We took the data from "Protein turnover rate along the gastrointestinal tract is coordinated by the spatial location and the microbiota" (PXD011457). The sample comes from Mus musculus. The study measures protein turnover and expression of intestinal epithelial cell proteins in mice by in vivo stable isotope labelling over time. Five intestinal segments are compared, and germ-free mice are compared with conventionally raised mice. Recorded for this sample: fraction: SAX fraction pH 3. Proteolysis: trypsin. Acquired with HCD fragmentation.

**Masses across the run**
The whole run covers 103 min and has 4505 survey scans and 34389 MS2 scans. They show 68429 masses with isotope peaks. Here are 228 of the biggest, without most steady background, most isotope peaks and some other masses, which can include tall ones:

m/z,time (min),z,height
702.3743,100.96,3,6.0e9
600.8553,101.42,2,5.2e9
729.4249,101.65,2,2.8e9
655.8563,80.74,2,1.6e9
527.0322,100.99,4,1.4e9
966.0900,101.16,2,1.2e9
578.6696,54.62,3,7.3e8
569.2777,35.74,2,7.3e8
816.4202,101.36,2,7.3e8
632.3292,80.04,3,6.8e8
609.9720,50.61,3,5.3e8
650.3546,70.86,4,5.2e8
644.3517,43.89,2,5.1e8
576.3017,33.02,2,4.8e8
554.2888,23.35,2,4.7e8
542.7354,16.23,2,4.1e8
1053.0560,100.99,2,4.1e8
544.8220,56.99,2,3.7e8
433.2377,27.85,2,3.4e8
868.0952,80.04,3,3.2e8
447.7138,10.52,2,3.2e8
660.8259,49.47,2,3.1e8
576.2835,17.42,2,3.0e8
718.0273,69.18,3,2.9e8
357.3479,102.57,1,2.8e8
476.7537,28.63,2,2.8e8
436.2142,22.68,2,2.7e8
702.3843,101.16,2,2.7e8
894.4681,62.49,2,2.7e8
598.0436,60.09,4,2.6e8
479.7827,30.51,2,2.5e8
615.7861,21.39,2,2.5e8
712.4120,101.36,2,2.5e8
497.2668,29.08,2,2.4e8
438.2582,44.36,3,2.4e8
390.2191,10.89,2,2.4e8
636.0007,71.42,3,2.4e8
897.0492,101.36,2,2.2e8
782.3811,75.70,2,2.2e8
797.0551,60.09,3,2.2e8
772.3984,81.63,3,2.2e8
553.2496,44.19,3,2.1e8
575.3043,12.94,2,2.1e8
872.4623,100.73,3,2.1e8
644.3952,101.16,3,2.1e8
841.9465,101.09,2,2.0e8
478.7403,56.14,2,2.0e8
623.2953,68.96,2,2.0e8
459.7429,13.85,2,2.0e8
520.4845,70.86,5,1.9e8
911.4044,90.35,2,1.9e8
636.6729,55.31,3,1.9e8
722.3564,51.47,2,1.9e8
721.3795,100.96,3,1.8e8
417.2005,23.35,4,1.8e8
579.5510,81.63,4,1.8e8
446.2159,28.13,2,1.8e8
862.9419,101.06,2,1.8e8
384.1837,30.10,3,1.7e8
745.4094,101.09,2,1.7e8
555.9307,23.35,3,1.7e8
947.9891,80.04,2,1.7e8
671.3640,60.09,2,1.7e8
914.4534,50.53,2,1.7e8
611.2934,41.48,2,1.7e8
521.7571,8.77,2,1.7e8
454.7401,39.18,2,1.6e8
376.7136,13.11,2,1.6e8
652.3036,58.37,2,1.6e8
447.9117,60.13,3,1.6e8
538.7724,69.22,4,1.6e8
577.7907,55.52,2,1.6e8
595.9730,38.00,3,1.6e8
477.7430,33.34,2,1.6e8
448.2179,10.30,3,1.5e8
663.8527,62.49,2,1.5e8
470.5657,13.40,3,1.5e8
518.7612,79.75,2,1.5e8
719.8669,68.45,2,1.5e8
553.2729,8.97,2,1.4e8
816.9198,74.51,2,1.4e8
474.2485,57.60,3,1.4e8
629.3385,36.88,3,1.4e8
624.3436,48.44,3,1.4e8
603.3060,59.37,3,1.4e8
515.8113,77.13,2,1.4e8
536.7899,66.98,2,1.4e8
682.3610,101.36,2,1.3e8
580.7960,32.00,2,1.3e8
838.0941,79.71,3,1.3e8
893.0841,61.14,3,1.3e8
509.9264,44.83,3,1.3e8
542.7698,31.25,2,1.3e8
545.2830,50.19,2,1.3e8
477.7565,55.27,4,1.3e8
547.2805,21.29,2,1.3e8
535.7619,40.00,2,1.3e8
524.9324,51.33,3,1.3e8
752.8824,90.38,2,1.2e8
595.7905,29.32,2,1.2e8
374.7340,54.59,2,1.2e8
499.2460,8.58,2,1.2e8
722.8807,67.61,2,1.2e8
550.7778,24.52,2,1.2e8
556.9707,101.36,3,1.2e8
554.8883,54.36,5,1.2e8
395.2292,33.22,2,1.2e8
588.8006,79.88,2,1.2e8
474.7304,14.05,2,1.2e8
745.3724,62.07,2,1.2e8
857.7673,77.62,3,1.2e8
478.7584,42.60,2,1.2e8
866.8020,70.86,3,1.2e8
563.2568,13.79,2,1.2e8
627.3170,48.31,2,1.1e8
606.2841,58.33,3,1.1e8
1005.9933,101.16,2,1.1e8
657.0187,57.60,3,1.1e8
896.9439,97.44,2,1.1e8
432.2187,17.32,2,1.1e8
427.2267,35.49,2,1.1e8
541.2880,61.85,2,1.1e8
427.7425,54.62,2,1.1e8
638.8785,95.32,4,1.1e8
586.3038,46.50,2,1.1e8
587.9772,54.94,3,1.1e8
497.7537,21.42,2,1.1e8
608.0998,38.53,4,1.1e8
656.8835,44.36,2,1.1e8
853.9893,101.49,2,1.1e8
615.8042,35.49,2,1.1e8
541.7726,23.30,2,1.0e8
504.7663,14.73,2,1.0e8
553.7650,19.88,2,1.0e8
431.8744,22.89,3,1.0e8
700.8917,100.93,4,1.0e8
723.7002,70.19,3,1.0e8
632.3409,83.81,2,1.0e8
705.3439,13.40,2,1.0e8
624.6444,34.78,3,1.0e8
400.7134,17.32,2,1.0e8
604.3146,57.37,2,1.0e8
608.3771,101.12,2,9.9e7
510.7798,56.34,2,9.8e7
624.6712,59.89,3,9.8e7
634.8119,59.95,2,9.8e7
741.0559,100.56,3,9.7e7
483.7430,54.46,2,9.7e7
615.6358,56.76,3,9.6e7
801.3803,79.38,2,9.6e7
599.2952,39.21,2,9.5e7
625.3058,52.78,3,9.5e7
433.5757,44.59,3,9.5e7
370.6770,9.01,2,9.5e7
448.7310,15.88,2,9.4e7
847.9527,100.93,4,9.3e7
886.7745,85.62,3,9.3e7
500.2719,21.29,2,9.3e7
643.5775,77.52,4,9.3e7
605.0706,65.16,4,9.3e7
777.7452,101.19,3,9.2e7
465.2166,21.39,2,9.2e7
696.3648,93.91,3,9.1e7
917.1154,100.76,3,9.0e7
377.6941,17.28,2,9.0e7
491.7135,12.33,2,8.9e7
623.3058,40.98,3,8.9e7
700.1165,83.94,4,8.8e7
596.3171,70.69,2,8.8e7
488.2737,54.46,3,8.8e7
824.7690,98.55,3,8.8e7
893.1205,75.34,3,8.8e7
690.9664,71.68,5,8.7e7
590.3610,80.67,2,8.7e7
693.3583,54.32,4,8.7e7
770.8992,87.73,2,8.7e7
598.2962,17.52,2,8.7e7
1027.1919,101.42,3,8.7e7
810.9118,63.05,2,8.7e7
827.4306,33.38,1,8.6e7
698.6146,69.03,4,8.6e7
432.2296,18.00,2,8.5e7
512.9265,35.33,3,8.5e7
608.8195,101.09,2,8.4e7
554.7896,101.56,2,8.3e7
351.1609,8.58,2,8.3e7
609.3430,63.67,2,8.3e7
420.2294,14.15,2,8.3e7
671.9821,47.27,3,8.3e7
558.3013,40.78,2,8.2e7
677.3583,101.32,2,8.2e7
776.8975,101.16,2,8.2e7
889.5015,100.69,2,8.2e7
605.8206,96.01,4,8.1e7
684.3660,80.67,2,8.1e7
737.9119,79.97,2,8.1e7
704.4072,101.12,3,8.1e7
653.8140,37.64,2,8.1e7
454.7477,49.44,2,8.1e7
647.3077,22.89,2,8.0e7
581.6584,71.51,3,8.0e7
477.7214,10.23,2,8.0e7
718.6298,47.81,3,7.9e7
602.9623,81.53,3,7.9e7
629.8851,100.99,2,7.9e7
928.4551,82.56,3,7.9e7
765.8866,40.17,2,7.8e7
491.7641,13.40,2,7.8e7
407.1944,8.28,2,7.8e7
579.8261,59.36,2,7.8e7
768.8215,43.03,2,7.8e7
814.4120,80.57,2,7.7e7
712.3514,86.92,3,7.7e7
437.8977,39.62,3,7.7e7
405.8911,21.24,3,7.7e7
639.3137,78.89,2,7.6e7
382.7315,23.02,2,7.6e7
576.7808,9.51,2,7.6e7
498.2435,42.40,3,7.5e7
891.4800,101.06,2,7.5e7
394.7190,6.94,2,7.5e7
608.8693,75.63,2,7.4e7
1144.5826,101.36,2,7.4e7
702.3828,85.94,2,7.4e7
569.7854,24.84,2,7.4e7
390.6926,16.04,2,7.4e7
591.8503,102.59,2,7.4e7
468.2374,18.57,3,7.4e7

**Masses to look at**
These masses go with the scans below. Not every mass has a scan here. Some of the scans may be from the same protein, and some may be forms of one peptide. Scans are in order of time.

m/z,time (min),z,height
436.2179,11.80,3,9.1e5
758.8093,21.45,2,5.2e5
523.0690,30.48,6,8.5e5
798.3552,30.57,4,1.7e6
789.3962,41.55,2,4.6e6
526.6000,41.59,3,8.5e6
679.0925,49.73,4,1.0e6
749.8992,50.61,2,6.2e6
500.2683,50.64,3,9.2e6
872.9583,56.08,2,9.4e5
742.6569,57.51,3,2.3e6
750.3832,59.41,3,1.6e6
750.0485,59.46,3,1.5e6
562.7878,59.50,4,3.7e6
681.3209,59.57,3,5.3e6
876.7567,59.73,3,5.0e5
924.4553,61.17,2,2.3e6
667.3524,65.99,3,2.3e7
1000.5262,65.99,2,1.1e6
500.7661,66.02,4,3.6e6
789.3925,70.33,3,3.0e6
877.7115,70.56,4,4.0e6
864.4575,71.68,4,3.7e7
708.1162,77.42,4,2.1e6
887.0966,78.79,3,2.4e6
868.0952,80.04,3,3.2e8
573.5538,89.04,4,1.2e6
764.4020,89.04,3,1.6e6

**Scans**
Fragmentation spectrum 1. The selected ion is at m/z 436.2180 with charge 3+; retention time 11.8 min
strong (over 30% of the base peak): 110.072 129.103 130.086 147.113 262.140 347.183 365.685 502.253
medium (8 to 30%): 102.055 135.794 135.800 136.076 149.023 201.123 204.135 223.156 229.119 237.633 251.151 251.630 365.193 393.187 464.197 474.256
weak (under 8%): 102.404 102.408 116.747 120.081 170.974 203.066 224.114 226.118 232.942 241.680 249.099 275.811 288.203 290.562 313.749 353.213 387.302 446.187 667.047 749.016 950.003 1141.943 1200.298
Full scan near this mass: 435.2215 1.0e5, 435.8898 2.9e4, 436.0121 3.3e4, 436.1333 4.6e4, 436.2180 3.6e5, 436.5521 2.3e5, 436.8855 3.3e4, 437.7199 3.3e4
Assignment: HLNHLDISDDK
Est. probability: 0.99
Other candidates: nothing close
Protein: Protein zyg-11 homolog B (Zyg11b, Q3UFS0)
Peaks accounted for:
  110.07 Imm-H
  129.10 y1-H2O
  130.09 y1-NH3
  147.11 y1
  201.12 internal-IS
  203.07 internal-SD
  223.16 a2
  229.12 internal-LD
  251.15 b2
  251.63 b4²⁺
  262.14 y2
  347.18 b3-H2O
  365.19 b3
  365.69 b6²⁺
  446.19 y4-H2O
  464.20 y4
  474.26 a4
  502.25 b4

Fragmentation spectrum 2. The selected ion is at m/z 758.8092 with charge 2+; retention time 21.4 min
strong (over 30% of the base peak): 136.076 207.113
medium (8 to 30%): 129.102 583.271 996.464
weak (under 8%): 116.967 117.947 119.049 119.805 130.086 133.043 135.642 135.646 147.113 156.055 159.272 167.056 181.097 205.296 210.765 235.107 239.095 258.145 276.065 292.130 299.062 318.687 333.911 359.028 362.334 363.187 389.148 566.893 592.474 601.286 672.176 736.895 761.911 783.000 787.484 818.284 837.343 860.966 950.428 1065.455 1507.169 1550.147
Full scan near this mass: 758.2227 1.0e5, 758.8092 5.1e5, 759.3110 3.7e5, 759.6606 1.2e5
Assignment: GAYC(cam)DLSSEEEEK
Est. probability: 0.90
Other candidates: nothing close
Protein: RING finger protein 113A (Rnf113a2, Q9D7A3)
Peaks accounted for:
  129.10 y1-H2O
  130.09 y1-NH3
  133.04 Imm-C(cam)
  136.08 Imm-Y
  147.11 y1
  258.15 y2-H2O
  292.13 b3
  389.15 internal-C(cam)DL
  837.34 y7
  950.43 y8
  1065.46 y9

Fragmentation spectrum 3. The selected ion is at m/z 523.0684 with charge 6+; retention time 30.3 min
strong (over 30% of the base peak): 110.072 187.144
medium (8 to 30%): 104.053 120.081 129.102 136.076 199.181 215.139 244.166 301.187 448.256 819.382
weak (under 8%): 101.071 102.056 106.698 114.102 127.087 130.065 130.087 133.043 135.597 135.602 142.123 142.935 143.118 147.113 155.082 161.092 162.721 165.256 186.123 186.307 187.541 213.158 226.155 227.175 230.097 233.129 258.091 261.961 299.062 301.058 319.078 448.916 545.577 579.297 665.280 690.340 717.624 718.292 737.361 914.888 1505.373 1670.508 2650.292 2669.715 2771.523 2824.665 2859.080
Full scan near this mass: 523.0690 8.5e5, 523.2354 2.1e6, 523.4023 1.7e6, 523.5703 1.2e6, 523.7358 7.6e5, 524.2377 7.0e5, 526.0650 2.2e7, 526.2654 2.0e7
Assignment: TLTSGGHAEHEGKPYC(cam)NHPC(cam)YSAMFGPK
Est. probability: 0.90
Other candidates: nothing close
Protein: Cysteine-rich protein 1 (Crip1, P63254)
Peaks accounted for:
  102.06 Imm-E
  104.05 Imm-M
  110.07 Imm-H
  120.08 Imm-F
  127.09 internal-GP-CO
  129.10 y1-H2O
  130.09 y1-NH3
  133.04 Imm-C(cam)
  136.08 Imm-Y
  147.11 y1
  155.08 internal-GP
  186.12 internal-GK
  187.14 a2
  215.14 b2
  226.16 y2-H2O
  230.10 internal-PC(cam)-CO
  244.17 y2
  258.09 internal-PC(cam)
  301.19 y3
  448.26 y4
  579.30 y5
  737.36 y7
  914.89 y15²⁺

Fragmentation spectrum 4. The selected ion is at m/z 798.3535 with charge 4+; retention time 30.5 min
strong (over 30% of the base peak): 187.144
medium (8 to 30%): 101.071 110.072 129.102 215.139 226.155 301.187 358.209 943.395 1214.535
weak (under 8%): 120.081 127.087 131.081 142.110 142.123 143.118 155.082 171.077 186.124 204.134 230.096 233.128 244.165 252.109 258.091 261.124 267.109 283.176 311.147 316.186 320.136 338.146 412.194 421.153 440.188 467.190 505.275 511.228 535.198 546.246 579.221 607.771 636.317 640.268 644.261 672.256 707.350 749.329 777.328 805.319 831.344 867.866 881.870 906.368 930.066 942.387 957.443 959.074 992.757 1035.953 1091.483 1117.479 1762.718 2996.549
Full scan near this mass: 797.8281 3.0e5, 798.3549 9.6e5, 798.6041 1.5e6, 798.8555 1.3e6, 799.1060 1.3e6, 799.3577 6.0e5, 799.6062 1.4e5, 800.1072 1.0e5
Assignment: unidentified

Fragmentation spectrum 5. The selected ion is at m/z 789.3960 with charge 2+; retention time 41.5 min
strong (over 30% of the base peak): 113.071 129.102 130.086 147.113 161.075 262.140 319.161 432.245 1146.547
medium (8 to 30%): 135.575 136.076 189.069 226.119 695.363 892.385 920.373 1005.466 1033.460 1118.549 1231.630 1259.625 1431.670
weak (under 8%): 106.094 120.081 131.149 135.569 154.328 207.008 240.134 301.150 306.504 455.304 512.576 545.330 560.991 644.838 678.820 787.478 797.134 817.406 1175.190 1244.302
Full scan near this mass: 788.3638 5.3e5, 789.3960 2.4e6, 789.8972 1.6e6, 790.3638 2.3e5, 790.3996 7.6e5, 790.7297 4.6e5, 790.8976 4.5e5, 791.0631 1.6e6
Assignment: GMTSEERELLIGDK
Est. probability: 0.99
Other candidates: nothing close
Protein: Periostin (Postn, Q62009)
Peaks accounted for:
  129.10 y1-H2O
  130.09 y1-NH3
  147.11 y1
  161.08 a2
  189.07 b2
  262.14 y2
  301.15 y3-H2O
  319.16 y3
  432.25 y4
  545.33 y5
  644.84 y11²⁺
  695.36 y12²⁺
  892.39 a8
  920.37 b8
  1005.47 a9
  1033.46 b9
  1118.55 a10
  1146.55 b10
  1231.63 a11
  1259.63 b11
  1431.67 b13

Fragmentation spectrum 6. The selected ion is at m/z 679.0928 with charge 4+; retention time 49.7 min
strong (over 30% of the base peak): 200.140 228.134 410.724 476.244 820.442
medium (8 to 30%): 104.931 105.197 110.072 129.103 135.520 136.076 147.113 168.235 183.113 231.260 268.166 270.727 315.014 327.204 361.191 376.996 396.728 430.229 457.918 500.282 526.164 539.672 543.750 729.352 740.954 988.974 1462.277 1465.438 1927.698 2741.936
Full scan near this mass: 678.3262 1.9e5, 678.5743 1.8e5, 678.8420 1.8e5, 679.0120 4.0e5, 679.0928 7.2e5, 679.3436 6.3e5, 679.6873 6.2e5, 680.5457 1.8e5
Assignment: no confident match

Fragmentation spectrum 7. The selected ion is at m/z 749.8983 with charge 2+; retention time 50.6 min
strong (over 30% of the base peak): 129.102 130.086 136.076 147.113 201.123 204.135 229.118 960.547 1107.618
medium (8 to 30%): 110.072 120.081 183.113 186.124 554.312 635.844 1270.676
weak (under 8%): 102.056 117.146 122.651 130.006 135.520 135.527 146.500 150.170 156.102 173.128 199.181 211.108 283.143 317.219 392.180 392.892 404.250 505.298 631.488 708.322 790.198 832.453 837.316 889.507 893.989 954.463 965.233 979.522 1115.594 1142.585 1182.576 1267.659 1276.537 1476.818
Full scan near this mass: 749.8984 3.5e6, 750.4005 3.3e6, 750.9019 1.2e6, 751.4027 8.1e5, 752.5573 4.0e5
Assignment: EVYFAERVTSLGK
Est. probability: 0.99
Other candidates: nothing close
Protein: Cysteine-rich protein 1 (Crip1, P63254)
Peaks accounted for:
  102.06 a1
  120.08 Imm-F
  129.10 y1-H2O
  130.09 y1-NH3
  136.08 Imm-Y
  147.11 y1
  186.12 y2-H2O
  201.12 a2
  204.14 y2
  211.11 b2-H2O
  229.12 b2
  317.22 y3
  392.18 b3
  404.25 y4
  505.30 y5
  554.31 y10²⁺
  635.84 y11²⁺
  889.51 y8
  960.55 y9
  1107.62 y10
  1182.58 b10
  1270.68 y11

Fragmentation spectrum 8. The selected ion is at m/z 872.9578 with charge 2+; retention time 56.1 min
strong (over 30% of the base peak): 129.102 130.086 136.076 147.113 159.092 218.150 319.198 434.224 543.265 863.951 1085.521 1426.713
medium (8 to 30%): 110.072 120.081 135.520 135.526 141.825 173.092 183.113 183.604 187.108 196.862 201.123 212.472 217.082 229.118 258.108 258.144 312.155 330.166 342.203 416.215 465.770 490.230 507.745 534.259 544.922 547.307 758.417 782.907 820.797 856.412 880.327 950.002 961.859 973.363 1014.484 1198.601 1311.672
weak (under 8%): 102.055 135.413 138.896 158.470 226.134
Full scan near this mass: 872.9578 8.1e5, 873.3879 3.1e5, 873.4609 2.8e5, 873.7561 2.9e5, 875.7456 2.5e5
Assignment: QEVDRLDASAILDTAK
Est. probability: 0.99
Other candidates: nothing close
Protein: Leucine-rich PPR motif-containing protein, mitochondrial (Lrpprc, Q6PB66)
Peaks accounted for:
  102.06 Imm-E
  129.10 y1-H2O
  130.09 y1-NH3
  147.11 y1
  173.09 internal-TA
  201.12 y2-NH3
  217.08 internal-DT
  218.15 y2
  229.12 internal-EV
  258.11 b2
  312.16 internal-LDT-H2O
  319.20 y3
  330.17 internal-LDT
  342.20 internal-ILD
  416.22 y4-H2O
  434.22 y4
  507.75 b9²⁺
  534.26 b10-H2O²⁺
  543.27 b10²⁺
  547.31 y5
  856.41 b7
  863.95 parent-H2O²⁺
  1014.48 b9
  1085.52 b10
  1198.60 b11
  1426.71 b13

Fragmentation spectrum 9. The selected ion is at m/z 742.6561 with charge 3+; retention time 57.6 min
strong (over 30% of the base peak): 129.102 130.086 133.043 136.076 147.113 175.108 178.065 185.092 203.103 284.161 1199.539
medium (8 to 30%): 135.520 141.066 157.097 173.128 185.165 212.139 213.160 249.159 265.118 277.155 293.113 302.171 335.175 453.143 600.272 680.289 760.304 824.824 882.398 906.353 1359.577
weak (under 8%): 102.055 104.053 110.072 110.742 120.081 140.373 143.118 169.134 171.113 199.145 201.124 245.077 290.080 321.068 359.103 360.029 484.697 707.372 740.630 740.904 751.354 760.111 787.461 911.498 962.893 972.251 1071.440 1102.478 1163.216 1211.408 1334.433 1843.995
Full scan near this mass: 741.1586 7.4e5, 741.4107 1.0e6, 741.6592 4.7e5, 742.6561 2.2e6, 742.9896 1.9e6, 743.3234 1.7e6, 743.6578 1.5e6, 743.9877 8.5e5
Assignment: TTVLYEC(cam)C(cam)PGYMRMEGMK
Est. probability: 0.99
Other candidates: nothing close
Protein: Periostin (Postn, Q62009)
Peaks accounted for:
  102.06 Imm-E
  104.05 Imm-M
  129.10 y1-H2O
  130.09 y1-NH3
  133.04 Imm-C(cam)
  136.08 Imm-Y
  147.11 y1
  173.13 internal-TV-CO
  175.11 a2
  185.09 b2-H2O
  185.17 internal-VL-CO
  201.12 internal-TV
  203.10 b2
  213.16 internal-VL
  249.16 internal-LY-CO
  265.12 internal-YE-CO
  277.16 internal-LY
  284.16 b3-H2O
  290.08 internal-EC(cam)
  293.11 internal-YE
  302.17 b3
  321.07 internal-C(cam)C(cam)
  335.18 y3
  453.14 internal-YEC(cam)
  600.27 y10²⁺
  680.29 y11²⁺
  751.35 y6
  760.30 y12²⁺
  824.82 y13²⁺
  882.40 y7
  906.35 y14²⁺
  962.89 y15²⁺
  1102.48 y9
  1199.54 y10
  1359.58 y11

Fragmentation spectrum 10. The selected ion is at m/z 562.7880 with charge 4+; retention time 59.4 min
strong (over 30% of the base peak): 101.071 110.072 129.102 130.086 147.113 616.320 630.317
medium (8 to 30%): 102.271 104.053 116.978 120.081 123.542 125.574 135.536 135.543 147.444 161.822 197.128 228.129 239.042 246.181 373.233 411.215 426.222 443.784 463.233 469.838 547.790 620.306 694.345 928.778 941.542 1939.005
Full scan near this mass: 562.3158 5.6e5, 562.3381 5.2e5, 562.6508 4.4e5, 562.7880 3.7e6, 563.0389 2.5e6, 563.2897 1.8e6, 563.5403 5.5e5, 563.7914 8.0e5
Assignment: EERLRQYFHQLQEMNVK
Est. probability: 0.90
Other candidates: nothing close
Protein: Leucine-rich PPR motif-containing protein, mitochondrial (Lrpprc, Q6PB66)
Peaks accounted for:
  101.07 Imm-Q
  104.05 Imm-M
  110.07 Imm-H
  120.08 Imm-F
  129.10 y1-H2O
  130.09 y1-NH3
  147.11 y1
  246.18 y2
  463.23 b10³⁺
  620.31 y5
  630.32 b9²⁺
  694.35 b10²⁺

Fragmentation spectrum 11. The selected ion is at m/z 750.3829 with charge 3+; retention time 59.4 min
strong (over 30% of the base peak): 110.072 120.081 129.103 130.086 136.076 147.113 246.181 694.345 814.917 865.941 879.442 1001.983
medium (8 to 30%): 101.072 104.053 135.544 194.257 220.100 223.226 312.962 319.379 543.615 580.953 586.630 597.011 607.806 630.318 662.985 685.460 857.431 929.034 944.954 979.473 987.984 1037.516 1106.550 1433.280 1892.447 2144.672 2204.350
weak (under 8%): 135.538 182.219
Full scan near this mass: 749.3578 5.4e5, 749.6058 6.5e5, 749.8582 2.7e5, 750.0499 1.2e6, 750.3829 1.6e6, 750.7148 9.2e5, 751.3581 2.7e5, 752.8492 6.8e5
Assignment: EERLRQYFHQLQEMNVK with an M+1 precursor
Est. probability: 0.90
Other candidates: nothing close
Protein: Leucine-rich PPR motif-containing protein, mitochondrial (Lrpprc, Q6PB66)
Peaks accounted for:
  101.07 Imm-Q
  104.05 Imm-M
  110.07 Imm-H
  120.08 Imm-F
  129.10 y1-H2O
  130.09 y1-NH3
  136.08 Imm-Y
  147.11 y1
  246.18 y2
  630.32 b9²⁺
  694.35 b10²⁺
  814.92 b12²⁺
  879.44 b13²⁺
  944.95 b14²⁺
  1001.98 b15²⁺

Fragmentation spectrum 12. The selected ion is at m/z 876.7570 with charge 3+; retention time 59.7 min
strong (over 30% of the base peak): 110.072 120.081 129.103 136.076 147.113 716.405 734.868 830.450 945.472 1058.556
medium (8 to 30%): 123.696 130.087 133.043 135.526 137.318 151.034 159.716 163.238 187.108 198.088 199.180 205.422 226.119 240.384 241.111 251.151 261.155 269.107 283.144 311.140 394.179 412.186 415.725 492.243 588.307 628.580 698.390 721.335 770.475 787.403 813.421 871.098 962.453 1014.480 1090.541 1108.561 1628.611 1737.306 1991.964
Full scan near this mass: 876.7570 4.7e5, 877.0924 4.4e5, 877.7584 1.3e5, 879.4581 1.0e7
Assignment: FYTMHLTTLC(cam)NTSLDNPTQRSK
Est. probability: 0.90
Other candidates: nothing close
Protein: ATP synthase mitochondrial F1 complex assembly factor 2 (Atpaf2, Q91YY4)
Peaks accounted for:
  110.07 Imm-H
  120.08 Imm-F
  129.10 y1-H2O
  130.09 y1-NH3
  133.04 Imm-C(cam)
  136.08 Imm-Y
  147.11 y1
  241.11 internal-MH-CO
  251.15 internal-HL
  269.11 internal-MH
  283.14 a2
  311.14 b2
  394.18 b3-H2O
  412.19 b3
  415.73 y7²⁺
  698.39 y6-H2O
  716.41 y6
  813.42 y7-NH3
  830.45 y7
  945.47 y8
  1058.56 y9
  1090.54 b9-H2O
  1108.56 b9

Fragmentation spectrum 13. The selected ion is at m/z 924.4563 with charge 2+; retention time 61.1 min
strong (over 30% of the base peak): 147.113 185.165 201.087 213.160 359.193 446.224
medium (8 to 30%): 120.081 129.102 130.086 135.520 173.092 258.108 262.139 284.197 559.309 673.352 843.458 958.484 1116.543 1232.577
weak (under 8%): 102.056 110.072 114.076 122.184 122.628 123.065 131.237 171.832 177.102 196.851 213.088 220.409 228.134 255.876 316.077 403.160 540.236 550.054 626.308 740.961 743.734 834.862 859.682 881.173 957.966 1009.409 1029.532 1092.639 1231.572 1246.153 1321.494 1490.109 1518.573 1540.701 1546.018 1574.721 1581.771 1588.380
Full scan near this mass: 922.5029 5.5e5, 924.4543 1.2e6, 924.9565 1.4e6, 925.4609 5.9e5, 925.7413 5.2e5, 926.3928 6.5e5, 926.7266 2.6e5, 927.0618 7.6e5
Assignment: LVAEGFDSAN(deam)GINISPDK
Est. probability: 0.99
Other candidates: nothing close
Protein: Serum paraoxonase/arylesterase 2 (Pon2, Q62086)
Peaks accounted for:
  102.06 Imm-E
  120.08 Imm-F
  129.10 y1-H2O
  130.09 y1-NH3
  147.11 y1
  173.09 internal-AE-CO
  185.17 a2
  201.09 internal-AE
  213.09 internal-PD
  213.16 b2
  228.13 internal-IN
  258.11 internal-AEG
  262.14 y2
  284.20 b3
  359.19 y3
  446.22 y4
  559.31 y5
  673.35 y6
  843.46 y8
  958.48 y9
  1116.54 y11
  1231.57 y12

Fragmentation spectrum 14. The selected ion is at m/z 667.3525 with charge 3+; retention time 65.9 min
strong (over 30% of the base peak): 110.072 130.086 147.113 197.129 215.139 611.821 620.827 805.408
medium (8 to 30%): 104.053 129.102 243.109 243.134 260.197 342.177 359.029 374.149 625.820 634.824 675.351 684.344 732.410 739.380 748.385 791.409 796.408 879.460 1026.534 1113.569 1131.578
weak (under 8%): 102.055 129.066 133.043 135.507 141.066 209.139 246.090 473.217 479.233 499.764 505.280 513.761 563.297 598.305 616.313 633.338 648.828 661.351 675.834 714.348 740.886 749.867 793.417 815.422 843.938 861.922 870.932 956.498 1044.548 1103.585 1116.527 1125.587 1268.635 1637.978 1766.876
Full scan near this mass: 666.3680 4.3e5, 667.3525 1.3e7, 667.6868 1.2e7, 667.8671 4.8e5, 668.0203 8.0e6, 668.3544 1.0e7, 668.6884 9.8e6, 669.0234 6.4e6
Assignment: ELATVRTIC(cam)SHVQNMIK
Est. probability: 0.99
Other candidates: nothing close
Protein: Large ribosomal subunit protein uL6 (Rpl9, P51410)
Peaks accounted for:
  102.06 a1
  104.05 Imm-M
  110.07 Imm-H
  129.10 y1-H2O
  130.09 y1-NH3
  133.04 Imm-C(cam)
  147.11 y1
  215.14 a2
  243.11 internal-QN
  243.13 b2
  246.09 internal-NM
  260.20 y2
  342.18 internal-VQN
  374.15 internal-QNM
  473.22 internal-VQNM
  479.23 internal-HVQN
  505.28 y4
  616.31 y5-NH3
  625.82 b11-H2O²⁺
  633.34 y5
  634.82 b11²⁺
  661.35 parent-H2O³⁺
  675.35 b12-H2O²⁺
  732.41 y6
  739.38 b13-H2O²⁺
  748.39 b13²⁺
  793.42 y13²⁺
  796.41 b14-H2O²⁺
  805.41 b14²⁺
  843.94 y14²⁺
  861.92 b15-H2O²⁺
  870.93 b15²⁺
  879.46 y15²⁺
  956.50 y8
  1026.53 b9-H2O
  1044.55 b9
  1103.59 a10
  1113.57 b10-H2O
  1116.53 y9
  1131.58 b10
  1268.64 b11

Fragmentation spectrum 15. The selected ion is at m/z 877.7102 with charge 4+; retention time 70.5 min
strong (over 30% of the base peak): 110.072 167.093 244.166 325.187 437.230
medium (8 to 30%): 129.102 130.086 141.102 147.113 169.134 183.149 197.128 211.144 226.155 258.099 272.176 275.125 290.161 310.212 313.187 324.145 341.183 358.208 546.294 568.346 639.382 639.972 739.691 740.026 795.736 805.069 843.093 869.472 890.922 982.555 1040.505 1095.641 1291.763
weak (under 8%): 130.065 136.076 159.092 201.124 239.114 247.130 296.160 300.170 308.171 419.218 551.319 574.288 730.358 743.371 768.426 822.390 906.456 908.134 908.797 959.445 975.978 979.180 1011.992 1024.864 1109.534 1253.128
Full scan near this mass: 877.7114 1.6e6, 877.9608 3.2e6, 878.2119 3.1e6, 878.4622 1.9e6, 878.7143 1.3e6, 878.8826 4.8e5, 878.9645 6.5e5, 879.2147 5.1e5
Assignment: IWHHTFYNELRVAPEEH(cam)PVLLTEAPLNPK
Est. probability: 0.30
Other candidates: IWHHTFYNE(cam)LRVAPEEHPVLLTEAPLNPK - 0.15; IWHHTFYNELRVAPE(cam)EHPVLLTEAPLNPK - 0.15; IWHH(cam)TFYNELRVAPEEHPVLLTEAPLNPK - 0.05
The fragments leave the site open.
Protein: Actin, cytoplasmic 1 (Actb, P60710) (or a close relative), if the peptide is right
Peaks accounted for (best match):
  110.07 Imm-H
  129.10 y1-H2O
  130.09 y1-NH3
  136.08 Imm-Y
  147.11 y1
  159.09 Imm-W
  169.13 internal-PV-CO
  183.15 internal-PL-CO
  197.13 internal-PV
  211.14 internal-PL
  226.16 y2-H2O
  239.11 internal-HT
  244.17 y2
  247.13 internal-HH-CO
  272.18 a2
  275.13 internal-HH
  300.17 b2
  310.21 internal-PVL
  324.15 internal-WH
  325.19 internal-PLN
  341.18 y3-NH3
  358.21 y3
  419.22 b3-H2O
  437.23 b3
  546.29 a4
  551.32 y5-NH3
  568.35 y5
  574.29 b4
  639.38 y6
  739.69 b17³⁺
  740.03 b17³⁺+i
  768.43 y7
  805.07 b19³⁺
  869.47 y8
  982.56 y9
  1011.99 b16²⁺
  1095.64 y10
  1291.76 y12

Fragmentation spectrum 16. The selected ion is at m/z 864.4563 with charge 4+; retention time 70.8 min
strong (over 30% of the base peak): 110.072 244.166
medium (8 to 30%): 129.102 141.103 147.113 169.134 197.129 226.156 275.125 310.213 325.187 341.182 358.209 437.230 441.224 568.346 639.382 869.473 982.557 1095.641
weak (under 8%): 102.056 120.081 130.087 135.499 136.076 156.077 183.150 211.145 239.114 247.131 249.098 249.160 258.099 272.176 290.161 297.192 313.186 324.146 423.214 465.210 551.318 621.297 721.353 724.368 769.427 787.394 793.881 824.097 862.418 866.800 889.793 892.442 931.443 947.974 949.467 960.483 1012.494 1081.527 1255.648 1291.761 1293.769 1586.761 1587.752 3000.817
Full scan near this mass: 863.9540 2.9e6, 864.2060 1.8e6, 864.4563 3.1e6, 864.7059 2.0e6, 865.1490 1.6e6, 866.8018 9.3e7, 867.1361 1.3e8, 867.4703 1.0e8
Assignment: IWHHSFYNELRVALEEHPTLLTEAPLNPK
Est. probability: 0.90
Other candidates: nothing close
Protein: a variant or close relative of Actin, cytoplasmic 1 (Actb, P60710)
Peaks accounted for:
  102.06 Imm-E
  110.07 Imm-H
  120.08 Imm-F
  129.10 y1-H2O
  130.09 y1-NH3
  136.08 Imm-Y
  147.11 y1
  183.15 internal-PL-CO
  211.15 internal-PL
  226.16 y2-H2O
  244.17 y2
  247.13 internal-HH-CO
  272.18 a2
  275.13 internal-HH
  324.15 internal-WH
  325.19 internal-PLN
  341.18 y3-NH3
  358.21 y3
  437.23 b3
  465.21 internal-EHPT
  551.32 y5-NH3
  568.35 y5
  639.38 y6
  721.35 b17³⁺
  787.39 b19³⁺
  869.47 y8
  982.56 y9
  1081.53 b17²⁺
  1095.64 y10

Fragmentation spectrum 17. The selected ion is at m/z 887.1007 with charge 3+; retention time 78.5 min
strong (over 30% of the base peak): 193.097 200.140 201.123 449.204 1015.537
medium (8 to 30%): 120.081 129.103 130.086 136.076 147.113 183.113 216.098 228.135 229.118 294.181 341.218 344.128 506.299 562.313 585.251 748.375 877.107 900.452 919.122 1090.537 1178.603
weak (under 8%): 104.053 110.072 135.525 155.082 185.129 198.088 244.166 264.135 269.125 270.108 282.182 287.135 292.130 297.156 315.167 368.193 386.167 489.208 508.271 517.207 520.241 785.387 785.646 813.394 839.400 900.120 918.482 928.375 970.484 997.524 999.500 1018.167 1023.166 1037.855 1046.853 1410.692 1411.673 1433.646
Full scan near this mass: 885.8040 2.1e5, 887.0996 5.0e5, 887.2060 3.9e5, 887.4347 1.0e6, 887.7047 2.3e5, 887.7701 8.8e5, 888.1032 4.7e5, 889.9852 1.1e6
Assignment: unknown

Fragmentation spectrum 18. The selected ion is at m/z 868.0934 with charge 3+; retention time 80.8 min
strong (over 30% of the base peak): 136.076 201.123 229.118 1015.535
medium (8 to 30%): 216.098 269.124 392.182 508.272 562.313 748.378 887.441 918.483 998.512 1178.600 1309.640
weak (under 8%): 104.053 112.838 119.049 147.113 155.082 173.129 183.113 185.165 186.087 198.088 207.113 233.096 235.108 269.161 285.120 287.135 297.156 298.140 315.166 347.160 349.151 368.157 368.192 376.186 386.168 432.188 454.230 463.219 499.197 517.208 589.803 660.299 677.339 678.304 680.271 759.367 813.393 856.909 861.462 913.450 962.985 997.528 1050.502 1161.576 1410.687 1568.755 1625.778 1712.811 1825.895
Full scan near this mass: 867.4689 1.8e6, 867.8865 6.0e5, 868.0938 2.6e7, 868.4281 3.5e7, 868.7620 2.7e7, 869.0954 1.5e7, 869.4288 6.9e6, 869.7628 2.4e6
Assignment: DLYANTVLSGGTTMYPGIADRMQK
Est. probability: 0.50
Other candidates: DLYANTVLSGGTTMYPGLADRMQK - 0.50
The sequence fits with Ile and with Leu.
Protein: Actin, cytoplasmic 1 (Actb, P60710) (or a close relative)
Peaks accounted for (best match):
  104.05 Imm-M
  136.08 Imm-Y
  147.11 y1
  155.08 internal-PG
  186.09 internal-AN
  198.09 internal-NT-H2O
  201.12 a2
  207.11 internal-YA-CO
  216.10 internal-NT
  229.12 b2
  233.10 internal-TM
  235.11 internal-YA
  269.12 internal-ANT-H2O
  287.14 internal-ANT
  297.16 internal-NTV-H2O
  315.17 internal-NTV
  349.15 internal-YAN
  392.18 b3
  454.23 internal-PGIAD
  463.22 b4
  508.27 y9²⁺
  562.31 y4
  589.80 y10²⁺
  660.30 b6-H2O
  677.34 y5
  678.30 b6
  748.38 y6
  759.37 b7-H2O
  813.39 y15²⁺
  856.91 y16²⁺
  861.46 y7
  913.45 y17²⁺
  918.48 y8
  962.99 y18²⁺
  997.53 y9-H2O
  998.51 y9-NH3
  1015.54 y9
  1161.58 y10-NH3
  1178.60 y10
  1309.64 y11
  1410.69 y12
  1568.76 y14
  1625.78 y15
  1712.81 y16
  1825.90 y17

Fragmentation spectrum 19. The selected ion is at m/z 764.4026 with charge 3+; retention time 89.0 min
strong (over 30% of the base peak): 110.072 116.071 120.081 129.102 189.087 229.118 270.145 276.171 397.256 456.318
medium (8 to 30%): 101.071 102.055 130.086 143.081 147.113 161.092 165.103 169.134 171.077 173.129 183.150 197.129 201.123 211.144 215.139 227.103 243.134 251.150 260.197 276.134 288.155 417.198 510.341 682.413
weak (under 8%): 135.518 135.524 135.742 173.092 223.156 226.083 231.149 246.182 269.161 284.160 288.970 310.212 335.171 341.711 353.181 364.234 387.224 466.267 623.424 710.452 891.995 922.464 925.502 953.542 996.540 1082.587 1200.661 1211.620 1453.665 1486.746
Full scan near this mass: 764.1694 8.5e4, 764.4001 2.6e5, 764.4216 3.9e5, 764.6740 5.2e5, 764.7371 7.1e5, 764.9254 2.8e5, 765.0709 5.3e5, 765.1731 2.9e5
Assignment: STVEIFKFQEEENSLLHLK
Est. probability: 0.99
Other candidates: nothing close
Protein: Serum paraoxonase/arylesterase 2 (Pon2, Q62086)
Peaks accounted for:
  101.07 Imm-Q
  102.06 Imm-E
  110.07 Imm-H
  120.08 Imm-F
  129.10 y1-H2O
  130.09 y1-NH3
  147.11 y1
  161.09 a2
  171.08 b2-H2O
  189.09 b2
  260.20 y2
  270.15 b3-H2O
  288.16 b3
  364.23 internal-LLH
  397.26 y3
  417.20 b4
  510.34 y4
  623.42 y5
  710.45 y6
  953.54 y8
  1082.59 y9
  1211.62 y10
  1486.75 y12
Probable second peptide in the scan: IKKPLDFETQPVSSIVFQAENPEPLVK, 4+, precursor 764.17. Ions: y2 246.18, y4 456.32, y6 682.41, y8 925.50, y9 996.54, b10 1200.66

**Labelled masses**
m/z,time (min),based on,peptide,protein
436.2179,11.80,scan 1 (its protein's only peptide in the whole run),HLNHLDISDDK,Zyg11b (rests on one peptide)
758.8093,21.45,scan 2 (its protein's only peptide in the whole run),GAYC(cam)DLSSEEEEK,Rnf113a2 (rests on one peptide)
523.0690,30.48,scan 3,TLTSGGHAEHEGKPYC(cam)NHPC(cam)YSAMFGPK,Crip1
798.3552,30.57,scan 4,no label,-
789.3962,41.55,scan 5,GMTSEERELLIGDK,Postn
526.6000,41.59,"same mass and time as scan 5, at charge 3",GMTSEERELLIGDK,Postn
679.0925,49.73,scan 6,no label,-
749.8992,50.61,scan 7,EVYFAERVTSLGK,Crip1
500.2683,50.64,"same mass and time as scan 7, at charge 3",EVYFAERVTSLGK,Crip1
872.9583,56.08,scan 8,QEVDRLDASAILDTAK,Lrpprc
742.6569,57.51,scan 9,TTVLYEC(cam)C(cam)PGYMRMEGMK,Postn
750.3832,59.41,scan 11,EERLRQYFHQLQEMNVK with an M+1 precursor,Lrpprc
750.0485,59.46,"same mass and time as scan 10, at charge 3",EERLRQYFHQLQEMNVK,Lrpprc
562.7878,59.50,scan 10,EERLRQYFHQLQEMNVK,Lrpprc
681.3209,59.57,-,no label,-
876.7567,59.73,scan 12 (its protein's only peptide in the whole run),FYTMHLTTLC(cam)NTSLDNPTQRSK,Atpaf2 (rests on one peptide)
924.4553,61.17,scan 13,LVAEGFDSAN(deam)GINISPDK,Pon2
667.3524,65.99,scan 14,ELATVRTIC(cam)SHVQNMIK,Rpl9
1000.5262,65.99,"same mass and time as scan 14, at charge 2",ELATVRTIC(cam)SHVQNMIK,Rpl9
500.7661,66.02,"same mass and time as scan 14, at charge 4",ELATVRTIC(cam)SHVQNMIK,Rpl9
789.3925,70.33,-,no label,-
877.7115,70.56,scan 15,IWHHTFYNELRVAPEEH(cam)PVLLTEAPLNPK (only a guess),"Actb (or a close relative), if the peptide is right"
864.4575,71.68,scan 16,IWHHSFYNELRVALEEHPTLLTEAPLNPK,a variant or close relative of Actb
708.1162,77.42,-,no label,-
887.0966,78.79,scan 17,no label,-
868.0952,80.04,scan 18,DLYANTVLSGGTTMYPGIADRMQK (I or L uncertain),Actb (or a close relative)
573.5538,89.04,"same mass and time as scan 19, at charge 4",STVEIFKFQEEENSLLHLK,Pon2
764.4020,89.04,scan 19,STVEIFKFQEEENSLLHLK,Pon2

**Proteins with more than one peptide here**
- Scans 3 and 7: 2 peptides of Cysteine-rich protein 1 (Crip1, P63254). These scans cover residues 10-22 and 37-64 of its 77 residues.
- Scans 5 and 9: 2 peptides of Periostin (Postn, Q62009). These scans cover residues 75-92 and 545-558 of its 838 residues.
- Scans 8, 10 and 11: 2 peptides of Leucine-rich PPR motif-containing protein, mitochondrial (Lrpprc, Q6PB66). These scans cover residues 600-616 and 734-749 of its 1392 residues.
- Scans 13 and 19: 2 peptides of Serum paraoxonase/arylesterase 2 (Pon2, Q62086). These scans cover residues 138-156 and 214-231 of its 354 residues.
- Scans 16 and 18: 2 peptides of Actin, cytoplasmic 1 (Actb, P60710) or of its close relatives. Scan 15 may belong here too.